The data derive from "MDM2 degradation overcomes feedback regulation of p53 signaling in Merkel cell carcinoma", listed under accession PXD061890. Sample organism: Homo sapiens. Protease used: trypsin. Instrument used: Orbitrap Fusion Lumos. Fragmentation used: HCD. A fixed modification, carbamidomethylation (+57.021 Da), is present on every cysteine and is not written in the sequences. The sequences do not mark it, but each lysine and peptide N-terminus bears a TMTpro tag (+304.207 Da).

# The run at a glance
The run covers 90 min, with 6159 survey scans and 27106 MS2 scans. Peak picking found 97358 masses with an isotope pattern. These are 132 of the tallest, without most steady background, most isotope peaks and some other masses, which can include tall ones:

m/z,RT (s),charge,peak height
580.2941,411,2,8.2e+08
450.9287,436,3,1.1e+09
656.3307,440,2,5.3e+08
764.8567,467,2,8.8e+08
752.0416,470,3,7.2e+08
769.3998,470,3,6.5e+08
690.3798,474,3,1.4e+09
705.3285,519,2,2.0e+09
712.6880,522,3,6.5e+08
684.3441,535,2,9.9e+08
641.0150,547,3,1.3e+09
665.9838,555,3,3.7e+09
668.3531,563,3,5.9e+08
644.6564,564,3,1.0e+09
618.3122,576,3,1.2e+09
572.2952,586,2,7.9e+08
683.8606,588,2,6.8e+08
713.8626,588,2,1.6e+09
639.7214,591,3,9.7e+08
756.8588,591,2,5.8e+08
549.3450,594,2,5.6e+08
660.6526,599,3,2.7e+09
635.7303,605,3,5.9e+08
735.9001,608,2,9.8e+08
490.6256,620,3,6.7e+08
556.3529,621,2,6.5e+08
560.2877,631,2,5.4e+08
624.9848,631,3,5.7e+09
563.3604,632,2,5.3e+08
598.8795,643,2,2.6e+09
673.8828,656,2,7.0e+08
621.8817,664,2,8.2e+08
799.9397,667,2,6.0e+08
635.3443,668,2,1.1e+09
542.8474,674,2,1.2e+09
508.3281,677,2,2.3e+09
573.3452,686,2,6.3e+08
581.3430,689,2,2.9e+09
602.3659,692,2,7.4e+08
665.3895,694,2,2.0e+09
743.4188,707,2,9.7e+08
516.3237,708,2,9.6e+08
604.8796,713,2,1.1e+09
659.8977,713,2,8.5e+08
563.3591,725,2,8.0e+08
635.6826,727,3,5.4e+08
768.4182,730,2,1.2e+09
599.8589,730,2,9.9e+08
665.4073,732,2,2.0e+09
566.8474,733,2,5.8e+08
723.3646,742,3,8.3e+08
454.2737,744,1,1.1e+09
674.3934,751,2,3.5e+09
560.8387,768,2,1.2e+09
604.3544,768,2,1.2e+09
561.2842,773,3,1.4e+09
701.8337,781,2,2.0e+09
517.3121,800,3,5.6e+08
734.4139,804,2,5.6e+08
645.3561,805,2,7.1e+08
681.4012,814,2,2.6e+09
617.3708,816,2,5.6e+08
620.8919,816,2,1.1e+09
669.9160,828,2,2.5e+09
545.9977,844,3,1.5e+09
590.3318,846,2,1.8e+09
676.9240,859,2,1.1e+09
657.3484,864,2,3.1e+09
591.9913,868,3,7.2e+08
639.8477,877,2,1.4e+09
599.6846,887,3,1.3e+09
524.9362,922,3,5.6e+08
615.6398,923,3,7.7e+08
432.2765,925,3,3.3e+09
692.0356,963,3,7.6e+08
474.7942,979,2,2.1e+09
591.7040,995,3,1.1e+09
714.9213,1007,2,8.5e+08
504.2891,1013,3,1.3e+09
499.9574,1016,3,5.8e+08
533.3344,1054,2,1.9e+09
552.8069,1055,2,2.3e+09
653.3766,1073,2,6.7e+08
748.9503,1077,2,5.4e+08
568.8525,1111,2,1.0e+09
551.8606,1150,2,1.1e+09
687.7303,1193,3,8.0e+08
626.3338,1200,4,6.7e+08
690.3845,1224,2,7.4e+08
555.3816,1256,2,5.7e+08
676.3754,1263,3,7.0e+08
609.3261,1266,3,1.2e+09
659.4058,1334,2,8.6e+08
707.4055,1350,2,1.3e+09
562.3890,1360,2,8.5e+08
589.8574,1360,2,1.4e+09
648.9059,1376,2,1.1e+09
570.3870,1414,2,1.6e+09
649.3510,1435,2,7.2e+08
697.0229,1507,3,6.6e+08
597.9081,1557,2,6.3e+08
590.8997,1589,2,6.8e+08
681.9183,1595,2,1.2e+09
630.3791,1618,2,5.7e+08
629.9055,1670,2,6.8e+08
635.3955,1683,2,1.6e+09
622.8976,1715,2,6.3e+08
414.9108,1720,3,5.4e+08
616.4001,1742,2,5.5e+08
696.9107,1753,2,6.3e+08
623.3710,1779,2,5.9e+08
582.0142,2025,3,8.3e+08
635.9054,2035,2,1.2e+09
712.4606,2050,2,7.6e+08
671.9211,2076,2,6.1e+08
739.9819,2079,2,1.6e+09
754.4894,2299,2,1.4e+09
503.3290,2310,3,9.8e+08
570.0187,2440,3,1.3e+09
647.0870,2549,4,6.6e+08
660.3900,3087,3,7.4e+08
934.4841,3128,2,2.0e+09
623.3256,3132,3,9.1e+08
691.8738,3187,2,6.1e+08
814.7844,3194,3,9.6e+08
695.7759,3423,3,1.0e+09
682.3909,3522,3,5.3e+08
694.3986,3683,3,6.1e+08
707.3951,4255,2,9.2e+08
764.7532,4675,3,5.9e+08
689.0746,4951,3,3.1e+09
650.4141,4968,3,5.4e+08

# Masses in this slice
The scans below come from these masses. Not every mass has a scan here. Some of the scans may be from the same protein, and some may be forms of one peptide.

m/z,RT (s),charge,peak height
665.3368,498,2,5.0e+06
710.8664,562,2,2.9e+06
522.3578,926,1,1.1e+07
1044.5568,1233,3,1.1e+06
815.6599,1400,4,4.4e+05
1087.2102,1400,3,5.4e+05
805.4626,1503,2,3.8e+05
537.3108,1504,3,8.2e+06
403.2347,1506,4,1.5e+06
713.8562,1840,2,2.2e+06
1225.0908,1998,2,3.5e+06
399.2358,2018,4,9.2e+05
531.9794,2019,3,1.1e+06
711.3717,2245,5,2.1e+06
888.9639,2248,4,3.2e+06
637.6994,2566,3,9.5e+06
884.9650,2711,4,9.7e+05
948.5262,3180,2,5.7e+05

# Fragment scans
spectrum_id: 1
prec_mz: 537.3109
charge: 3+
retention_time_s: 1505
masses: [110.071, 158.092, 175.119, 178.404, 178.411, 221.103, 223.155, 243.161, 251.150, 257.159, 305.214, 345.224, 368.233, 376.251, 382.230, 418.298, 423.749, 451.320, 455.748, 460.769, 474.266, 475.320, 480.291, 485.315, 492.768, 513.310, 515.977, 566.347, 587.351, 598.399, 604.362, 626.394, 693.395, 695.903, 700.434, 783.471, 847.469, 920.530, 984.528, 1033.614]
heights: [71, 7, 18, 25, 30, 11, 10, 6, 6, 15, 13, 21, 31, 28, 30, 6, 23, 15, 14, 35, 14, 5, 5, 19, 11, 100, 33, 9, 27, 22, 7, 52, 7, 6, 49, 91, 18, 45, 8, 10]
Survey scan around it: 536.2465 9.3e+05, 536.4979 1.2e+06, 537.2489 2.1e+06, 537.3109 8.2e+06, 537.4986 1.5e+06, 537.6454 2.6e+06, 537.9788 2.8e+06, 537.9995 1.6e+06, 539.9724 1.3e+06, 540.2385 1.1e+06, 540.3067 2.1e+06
ID: AHIHM(ox)LLEGLR
How sure: firm
Other contenders: none found
Source protein: Protein UXT (UXT, Q9UBK9)
Fragment matches:
m/z 513.31: b2
m/z 783.47: y7-CH4SO
m/z 110.07: Imm-H
m/z 626.39: b3
m/z 700.43: y6
m/z 920.53: y8-CH4SO
m/z 460.77: y8-CH4SO(2+)
m/z 515.98: precursor-CH4SO(3+)
m/z 382.23: b4(2+)
m/z 376.25: b1
m/z 587.35: y5
m/z 598.40: a3
m/z 345.22: y3
m/z 485.32: a2
m/z 847.47: y7
m/z 175.12: y1
m/z 257.16: b2(2+)
m/z 474.27: y4
m/z 455.75: b5(2+)
m/z 305.21: cleaved tag
m/z 492.77: y8(2+)
m/z 223.16: internal HI-CO
m/z 1033.61: y9-CH4SO
m/z 984.53: y8
m/z 158.09: y1-NH3
m/z 251.15: internal HI

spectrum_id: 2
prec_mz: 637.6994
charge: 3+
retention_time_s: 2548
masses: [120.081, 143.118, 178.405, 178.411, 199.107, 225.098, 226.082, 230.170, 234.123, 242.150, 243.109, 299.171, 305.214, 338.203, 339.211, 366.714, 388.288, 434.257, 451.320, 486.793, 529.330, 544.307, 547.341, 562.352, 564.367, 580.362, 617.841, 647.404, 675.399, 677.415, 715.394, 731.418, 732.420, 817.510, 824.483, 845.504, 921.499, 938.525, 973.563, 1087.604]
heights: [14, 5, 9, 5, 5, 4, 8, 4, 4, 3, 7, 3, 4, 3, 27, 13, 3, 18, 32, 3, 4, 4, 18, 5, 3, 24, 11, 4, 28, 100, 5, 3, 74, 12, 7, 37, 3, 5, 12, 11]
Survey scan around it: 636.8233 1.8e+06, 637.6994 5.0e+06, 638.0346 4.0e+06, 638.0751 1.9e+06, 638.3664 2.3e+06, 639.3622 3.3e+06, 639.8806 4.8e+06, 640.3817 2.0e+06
ID: ELQGLQNFPEK
How sure: firm
Other contenders: none found
Source protein: Protein UXT (UXT, Q9UBK9)
Fragment matches:
m/z 677.42: y3
m/z 732.42: b4
m/z 845.50: b5
m/z 451.32: y1
m/z 675.40: b3
m/z 339.21: y3(2+)
m/z 580.36: y2
m/z 547.34: b2
m/z 434.26: b1
m/z 120.08: Imm-F
m/z 973.56: b6
m/z 817.51: a5
m/z 1087.60: b7
m/z 243.11: internal QN
m/z 824.48: y4
m/z 715.39: b4-NH3
m/z 562.35: y2-H2O
m/z 938.53: y5
m/z 305.21: cleaved tag
m/z 529.33: b2-H2O
m/z 647.40: a3
m/z 242.15: internal LQ
m/z 921.50: y5-NH3
m/z 299.17: internal LQG

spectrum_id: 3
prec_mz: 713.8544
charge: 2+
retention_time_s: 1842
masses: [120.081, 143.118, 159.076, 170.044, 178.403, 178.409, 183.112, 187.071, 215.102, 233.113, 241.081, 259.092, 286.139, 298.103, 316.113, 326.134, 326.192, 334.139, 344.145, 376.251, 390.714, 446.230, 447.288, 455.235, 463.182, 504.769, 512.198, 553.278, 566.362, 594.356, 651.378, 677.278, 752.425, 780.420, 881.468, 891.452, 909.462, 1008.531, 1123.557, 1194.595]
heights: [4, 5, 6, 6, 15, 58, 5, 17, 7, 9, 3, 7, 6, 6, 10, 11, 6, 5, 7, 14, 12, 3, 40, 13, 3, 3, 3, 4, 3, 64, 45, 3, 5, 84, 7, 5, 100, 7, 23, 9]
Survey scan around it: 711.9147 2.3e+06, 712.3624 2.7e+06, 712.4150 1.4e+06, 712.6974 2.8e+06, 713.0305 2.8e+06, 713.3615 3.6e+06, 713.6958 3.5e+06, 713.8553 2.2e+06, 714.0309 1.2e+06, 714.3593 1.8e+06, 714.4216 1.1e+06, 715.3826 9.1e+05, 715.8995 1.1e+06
ID: AAFGEEVDAVD
How sure: firm
Other contenders: none found
Source protein: DNA fragmentation factor subunit alpha (DFFA, O00273)
Fragment matches:
m/z 909.46: b6
m/z 780.42: b5
m/z 594.36: b3
m/z 651.38: b4
m/z 447.29: b2
m/z 1123.56: b8
m/z 187.07: internal GE
m/z 376.25: b1
m/z 326.13: internal EVD-H2O
m/z 316.11: internal GEE
m/z 1194.60: b9
m/z 233.11: y2
m/z 881.47: a6
m/z 259.09: internal EE
m/z 215.10: y2-H2O
m/z 344.15: internal EVD
m/z 1008.53: b7
m/z 159.08: internal GE-CO
m/z 298.10: internal GEE-H2O
m/z 286.14: y3-H2O
m/z 334.14: internal FGE
m/z 752.43: a5
m/z 891.45: b6-H2O
m/z 120.08: Imm-F
m/z 566.36: a3
m/z 241.08: internal EE-H2O
m/z 463.18: internal FGEE

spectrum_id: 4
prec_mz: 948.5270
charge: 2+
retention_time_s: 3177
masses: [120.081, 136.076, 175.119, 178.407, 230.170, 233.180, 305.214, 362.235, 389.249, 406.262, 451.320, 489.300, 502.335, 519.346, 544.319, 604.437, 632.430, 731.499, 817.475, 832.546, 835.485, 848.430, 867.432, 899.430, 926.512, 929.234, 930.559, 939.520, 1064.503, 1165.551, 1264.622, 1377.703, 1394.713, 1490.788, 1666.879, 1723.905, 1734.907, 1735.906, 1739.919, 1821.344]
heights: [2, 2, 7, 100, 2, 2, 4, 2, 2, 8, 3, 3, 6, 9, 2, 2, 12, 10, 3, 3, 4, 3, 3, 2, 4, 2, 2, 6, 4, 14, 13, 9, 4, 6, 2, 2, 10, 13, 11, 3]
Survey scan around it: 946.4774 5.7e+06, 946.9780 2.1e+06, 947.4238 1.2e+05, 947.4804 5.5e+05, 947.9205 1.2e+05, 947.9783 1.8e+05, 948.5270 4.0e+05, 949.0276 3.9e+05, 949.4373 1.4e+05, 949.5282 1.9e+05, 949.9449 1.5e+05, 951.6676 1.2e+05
ID: TLLVTDTGCEILTR
How sure: firm
Other contenders: none found
Source protein: Methionine aminopeptidase 1 (METAP1, P53582)
Fragment matches:
m/z 1165.55: y10
m/z 1264.62: y11
m/z 632.43: b3
m/z 731.50: b4
m/z 519.35: b2
m/z 1377.70: y12
m/z 406.26: b1
m/z 175.12: y1
m/z 1490.79: y13
m/z 939.52: precursor-H2O(2+)
m/z 502.34: y4
m/z 1064.50: y9
m/z 305.21: cleaved tag
m/z 1394.71: b10
m/z 848.43: y7
m/z 832.55: b5
m/z 604.44: a3
m/z 389.25: y3

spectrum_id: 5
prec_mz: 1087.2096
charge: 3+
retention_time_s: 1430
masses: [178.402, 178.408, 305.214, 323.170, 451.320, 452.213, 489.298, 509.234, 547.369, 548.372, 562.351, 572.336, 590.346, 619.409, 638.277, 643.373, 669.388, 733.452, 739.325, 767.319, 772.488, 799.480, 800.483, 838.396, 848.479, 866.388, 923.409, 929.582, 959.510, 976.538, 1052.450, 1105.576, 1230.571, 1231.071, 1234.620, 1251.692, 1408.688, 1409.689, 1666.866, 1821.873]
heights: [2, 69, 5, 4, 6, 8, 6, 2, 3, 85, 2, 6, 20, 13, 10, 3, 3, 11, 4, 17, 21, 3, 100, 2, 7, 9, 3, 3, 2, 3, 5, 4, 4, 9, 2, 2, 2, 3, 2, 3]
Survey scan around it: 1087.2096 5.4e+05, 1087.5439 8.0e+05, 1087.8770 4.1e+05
ID: PSTPIPPQEGEEVGESSEEQDNAPK
How sure: firm
Other contenders: none found
Source protein: Tight junction protein 2 (TJP2, Q9UDY2)
Fragment matches:
m/z 800.48: b5
m/z 548.37: y2
m/z 772.49: a5
m/z 590.35: b3
m/z 619.41: y3
m/z 733.45: y4
m/z 638.28: internal PPQEGE
m/z 1231.07: y20(2+) M+1
m/z 452.21: internal PPQE
m/z 848.48: y5
m/z 572.34: b3-H2O
m/z 451.32: y1
m/z 489.30: b2
m/z 305.21: cleaved tag
m/z 323.17: internal PPQ
m/z 1230.57: y20(2+)
m/z 1105.58: y7
m/z 976.54: y6
m/z 669.39: b4-H2O
m/z 1409.69: y10 M+1
m/z 1234.62: y8
m/z 562.35: a3
m/z 1408.69: y10
m/z 959.51: y6-NH3
m/z 1251.69: b9
m/z 509.23: internal PPQEG

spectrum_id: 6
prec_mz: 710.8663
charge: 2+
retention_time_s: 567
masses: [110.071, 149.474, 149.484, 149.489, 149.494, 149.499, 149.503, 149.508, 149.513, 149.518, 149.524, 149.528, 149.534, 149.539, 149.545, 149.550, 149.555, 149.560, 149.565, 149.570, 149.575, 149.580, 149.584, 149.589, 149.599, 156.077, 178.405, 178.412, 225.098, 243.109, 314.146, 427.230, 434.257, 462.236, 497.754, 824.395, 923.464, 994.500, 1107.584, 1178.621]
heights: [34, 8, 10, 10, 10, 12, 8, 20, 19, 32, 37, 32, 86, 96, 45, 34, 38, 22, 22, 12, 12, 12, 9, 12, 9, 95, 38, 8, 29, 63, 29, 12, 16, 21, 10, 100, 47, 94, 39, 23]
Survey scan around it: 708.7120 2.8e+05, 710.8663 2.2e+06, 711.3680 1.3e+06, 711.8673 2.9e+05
ID: ETSSDVALASH
How sure: firm
Other contenders: none found
Source protein: DNA fragmentation factor subunit alpha (DFFA, O00273)
Fragment matches:
m/z 824.40: b5
m/z 156.08: y1
m/z 994.50: b7
m/z 243.11: y2
m/z 923.46: b6
m/z 1107.58: b8
m/z 110.07: Imm-H
m/z 225.10: y2-H2O
m/z 314.15: y3
m/z 1178.62: b9
m/z 434.26: b1
m/z 427.23: y4

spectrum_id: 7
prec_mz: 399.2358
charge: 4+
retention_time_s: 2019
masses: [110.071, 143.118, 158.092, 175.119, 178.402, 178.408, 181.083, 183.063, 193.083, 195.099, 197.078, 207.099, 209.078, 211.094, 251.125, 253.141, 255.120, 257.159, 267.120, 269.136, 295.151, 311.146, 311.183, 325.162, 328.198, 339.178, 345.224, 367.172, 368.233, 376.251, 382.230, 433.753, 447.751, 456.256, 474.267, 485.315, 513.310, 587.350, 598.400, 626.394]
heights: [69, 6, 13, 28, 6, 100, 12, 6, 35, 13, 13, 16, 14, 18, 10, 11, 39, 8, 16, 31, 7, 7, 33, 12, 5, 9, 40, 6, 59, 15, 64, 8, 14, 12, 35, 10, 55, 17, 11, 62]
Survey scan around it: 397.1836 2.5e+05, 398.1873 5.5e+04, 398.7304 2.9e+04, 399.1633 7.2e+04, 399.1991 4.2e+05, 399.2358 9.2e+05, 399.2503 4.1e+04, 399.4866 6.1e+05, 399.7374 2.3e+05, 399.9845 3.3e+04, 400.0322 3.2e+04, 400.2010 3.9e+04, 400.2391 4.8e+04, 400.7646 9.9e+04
Against scan 1, the neutral mass is about 16.00 Da lighter. Recurring here: that scan's b2, b2(2+), b3, b4(2+), y1, y3, y4 and y5. Shifted by that mass, divided by the ion's charge: that scan's b5(2+) to 447.75.
ID: AHIHMLLEGLR
How sure: firm
Other contenders: none found
Source protein: Protein UXT (UXT, Q9UBK9)
Fragment matches:
m/z 110.07: Imm-H
m/z 382.23: b4(2+)
m/z 626.39: b3
m/z 513.31: b2
m/z 345.22: y3
m/z 474.27: y4
m/z 175.12: y1
m/z 587.35: y5
m/z 376.25: b1
m/z 447.75: b5(2+)
m/z 158.09: y1-NH3
m/z 456.26: y4-H2O
m/z 598.40: a3
m/z 485.32: a2
m/z 257.16: b2(2+)
m/z 328.20: y3-NH3

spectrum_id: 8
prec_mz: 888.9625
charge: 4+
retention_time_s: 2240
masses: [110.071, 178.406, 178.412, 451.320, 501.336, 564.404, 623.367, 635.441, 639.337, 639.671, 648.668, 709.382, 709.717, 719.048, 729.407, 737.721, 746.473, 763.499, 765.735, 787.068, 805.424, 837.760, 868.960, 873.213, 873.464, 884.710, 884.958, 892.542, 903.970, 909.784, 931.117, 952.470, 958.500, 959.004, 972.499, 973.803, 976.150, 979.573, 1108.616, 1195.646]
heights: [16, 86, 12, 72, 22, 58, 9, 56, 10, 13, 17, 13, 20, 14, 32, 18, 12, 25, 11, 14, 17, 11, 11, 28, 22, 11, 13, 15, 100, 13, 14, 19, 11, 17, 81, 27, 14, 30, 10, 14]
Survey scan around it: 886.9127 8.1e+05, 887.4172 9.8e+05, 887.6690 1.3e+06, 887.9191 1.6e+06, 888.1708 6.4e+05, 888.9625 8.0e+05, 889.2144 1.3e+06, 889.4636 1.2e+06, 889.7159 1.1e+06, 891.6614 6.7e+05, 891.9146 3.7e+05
ID: PVPSYIQRPDYADHPLGM(ox)SESEQALK
How sure: good
Other contenders: none found
Source protein: Methionine aminopeptidase 1 (METAP1, P53582)
Fragment matches:
m/z 903.97: b13(2+)
m/z 972.50: b14(2+)
m/z 451.32: y1
m/z 564.40: y2
m/z 635.44: y3
m/z 729.41: b10(2+)
m/z 979.57: y6
m/z 763.50: y4
m/z 501.34: b2
m/z 737.72: b17(3+)
m/z 805.42: y12(2+)
m/z 648.67: b14(3+)
m/z 110.07: Imm-H
m/z 892.54: y5
m/z 1195.65: y8
m/z 884.96: precursor-NH3(4+) M+1
m/z 746.47: y4-NH3
m/z 884.71: precursor-NH3(4+)
m/z 1108.62: y7
m/z 623.37: b8(2+)

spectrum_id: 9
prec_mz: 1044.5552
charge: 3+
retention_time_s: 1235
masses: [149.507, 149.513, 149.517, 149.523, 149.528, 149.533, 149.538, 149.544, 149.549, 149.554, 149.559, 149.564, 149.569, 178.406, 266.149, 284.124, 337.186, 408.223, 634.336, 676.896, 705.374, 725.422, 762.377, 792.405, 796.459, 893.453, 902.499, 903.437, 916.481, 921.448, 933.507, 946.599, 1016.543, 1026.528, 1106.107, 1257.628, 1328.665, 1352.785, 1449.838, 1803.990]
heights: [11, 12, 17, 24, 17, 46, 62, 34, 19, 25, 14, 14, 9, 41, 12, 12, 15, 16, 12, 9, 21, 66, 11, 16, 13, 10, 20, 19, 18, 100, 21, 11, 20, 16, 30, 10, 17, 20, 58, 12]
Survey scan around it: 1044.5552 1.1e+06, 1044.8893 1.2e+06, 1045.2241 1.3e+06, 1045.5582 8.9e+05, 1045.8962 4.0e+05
ID: EEAASEPPAAAPDAAPPPPDRPIEK
How sure: good
Other contenders: none found
Source protein: Protein CASC3 (CASC3, O15234)
Fragment matches:
m/z 921.45: b6
m/z 725.42: y10(2+)
m/z 1449.84: y10
m/z 1106.11: y19(2+)
m/z 705.37: b4
m/z 1352.79: y9
m/z 902.50: y14(2+)
m/z 903.44: b6-H2O
m/z 1328.67: b11
m/z 408.22: internal PPAAA
m/z 792.41: b5
m/z 337.19: internal PPAA
m/z 796.46: y12(2+)
m/z 1803.99: y14
m/z 284.12: internal APD
m/z 266.15: internal PPA
m/z 634.34: b3
m/z 946.60: y5
m/z 1257.63: b10
m/z 893.45: a6
m/z 676.90: y9(2+)

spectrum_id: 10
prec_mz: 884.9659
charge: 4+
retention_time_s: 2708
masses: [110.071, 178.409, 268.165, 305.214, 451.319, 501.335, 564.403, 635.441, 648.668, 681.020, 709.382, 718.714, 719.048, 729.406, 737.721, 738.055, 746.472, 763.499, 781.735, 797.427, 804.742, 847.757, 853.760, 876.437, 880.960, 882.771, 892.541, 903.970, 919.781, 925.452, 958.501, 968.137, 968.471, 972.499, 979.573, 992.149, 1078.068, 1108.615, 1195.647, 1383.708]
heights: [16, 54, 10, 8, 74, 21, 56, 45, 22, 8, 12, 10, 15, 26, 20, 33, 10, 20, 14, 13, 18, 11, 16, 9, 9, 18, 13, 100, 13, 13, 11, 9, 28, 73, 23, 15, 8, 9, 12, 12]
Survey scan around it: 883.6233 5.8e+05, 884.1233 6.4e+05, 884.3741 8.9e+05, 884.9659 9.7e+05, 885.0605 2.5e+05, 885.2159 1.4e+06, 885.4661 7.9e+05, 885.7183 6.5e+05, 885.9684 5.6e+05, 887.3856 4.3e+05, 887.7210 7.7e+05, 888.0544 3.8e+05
Relative to scan 8, this peptide measures about 15.99 Da lighter. Shared peaks include that scan's y1, y2, y3, y4, y5, y6, y7 and y8. Moved by the same mass, divided by the ion's charge: that scan's y12(2+) to 797.43.
ID: PVPSYIQRPDYADHPLGMSESEQALK
How sure: firm
Other contenders: none found
Source protein: Methionine aminopeptidase 1 (METAP1, P53582)
Fragment matches:
m/z 903.97: b13(2+)
m/z 451.32: y1
m/z 972.50: b14(2+)
m/z 564.40: y2
m/z 635.44: y3
m/z 738.06: b17(3+) M+1
m/z 968.47: b23(3+) M+1
m/z 729.41: b10(2+)
m/z 979.57: y6
m/z 648.67: b14(3+)
m/z 501.34: b2
m/z 763.50: y4
m/z 737.72: b17(3+)
m/z 110.07: Imm-H
m/z 719.05: b16(3+) M+1
m/z 892.54: y5
m/z 797.43: y12(2+)
m/z 925.45: b22(3+)
m/z 1383.71: y10
m/z 1195.65: y8
m/z 746.47: y4-NH3
m/z 268.17: internal PLG
m/z 718.71: b16(3+)
m/z 968.14: b23(3+)
m/z 1108.62: y7
m/z 305.21: cleaved tag
m/z 681.02: b15(3+)

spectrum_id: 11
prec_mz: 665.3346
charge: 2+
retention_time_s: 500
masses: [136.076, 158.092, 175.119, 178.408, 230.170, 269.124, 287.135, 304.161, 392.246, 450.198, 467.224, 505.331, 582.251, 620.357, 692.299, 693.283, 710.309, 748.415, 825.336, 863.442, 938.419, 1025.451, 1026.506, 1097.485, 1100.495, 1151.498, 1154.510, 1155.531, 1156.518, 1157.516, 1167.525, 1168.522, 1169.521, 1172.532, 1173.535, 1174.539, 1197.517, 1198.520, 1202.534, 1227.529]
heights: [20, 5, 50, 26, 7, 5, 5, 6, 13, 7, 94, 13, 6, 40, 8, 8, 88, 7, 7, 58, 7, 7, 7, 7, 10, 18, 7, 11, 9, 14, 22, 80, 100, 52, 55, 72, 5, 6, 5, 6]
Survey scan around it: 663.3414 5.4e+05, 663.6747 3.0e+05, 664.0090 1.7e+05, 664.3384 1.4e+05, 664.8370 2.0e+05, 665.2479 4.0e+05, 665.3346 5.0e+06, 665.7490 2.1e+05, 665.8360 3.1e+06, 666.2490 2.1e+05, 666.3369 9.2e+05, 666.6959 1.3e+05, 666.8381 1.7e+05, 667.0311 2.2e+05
ID: SIDQDYER
How sure: firm
Other contenders: none found
Source protein: Tight junction protein 2 (TJP2, Q9UDY2)
Fragment matches:
m/z 467.22: y3
m/z 710.31: y5
m/z 863.44: b5
m/z 175.12: y1
m/z 620.36: b3
m/z 136.08: Imm-Y
m/z 392.25: b1
m/z 505.33: b2
m/z 693.28: y5-NH3
m/z 692.30: y5-H2O
m/z 938.42: y7
m/z 748.42: b4
m/z 825.34: y6
m/z 450.20: y3-NH3
m/z 1026.51: b6
m/z 304.16: y2
m/z 582.25: y4
m/z 158.09: y1-NH3
m/z 287.14: y2-NH3

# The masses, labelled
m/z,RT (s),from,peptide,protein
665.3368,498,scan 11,SIDQDYER,TJP2
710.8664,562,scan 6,ETSSDVALASH,DFFA
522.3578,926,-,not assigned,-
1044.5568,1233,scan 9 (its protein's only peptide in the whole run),EEAASEPPAAAPDAAPPPPDRPIEK,CASC3 (rests on one peptide)
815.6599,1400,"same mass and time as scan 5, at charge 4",PSTPIPPQEGEEVGESSEEQDNAPK,TJP2
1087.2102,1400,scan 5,PSTPIPPQEGEEVGESSEEQDNAPK,TJP2
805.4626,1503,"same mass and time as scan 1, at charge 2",AHIHM(ox)LLEGLR,UXT
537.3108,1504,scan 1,AHIHM(ox)LLEGLR,UXT
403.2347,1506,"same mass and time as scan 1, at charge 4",AHIHM(ox)LLEGLR,UXT
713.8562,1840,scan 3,AAFGEEVDAVD,DFFA
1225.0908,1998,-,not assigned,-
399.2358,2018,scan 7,AHIHMLLEGLR,UXT
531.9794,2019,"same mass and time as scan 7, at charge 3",AHIHMLLEGLR,UXT
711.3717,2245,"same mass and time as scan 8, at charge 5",PVPSYIQRPDYADHPLGM(ox)SESEQALK,METAP1
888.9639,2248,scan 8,PVPSYIQRPDYADHPLGM(ox)SESEQALK,METAP1
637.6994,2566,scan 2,ELQGLQNFPEK,UXT
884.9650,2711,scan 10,PVPSYIQRPDYADHPLGMSESEQALK,METAP1
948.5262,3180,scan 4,TLLVTDTGCEILTR,METAP1

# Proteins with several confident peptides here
- Scans 1, 2 and 7: 2 peptides of Protein UXT (UXT, Q9UBK9). These scans cover residues 133-154 of its 157 residues.
- Scans 3 and 6: 2 peptides of DNA fragmentation factor subunit alpha (DFFA, O00273). These scans cover residues 214-224 and 230-240 of its 331 residues.
- Scans 4, 8 and 10: 2 peptides of Methionine aminopeptidase 1 (METAP1, P53582). These scans cover residues 98-123 and 360-373 of its 386 residues.
- Scans 5 and 11: 2 peptides of Tight junction protein 2 (TJP2, Q9UDY2). These scans cover residues 244-251 and 1052-1076 of its 1190 residues.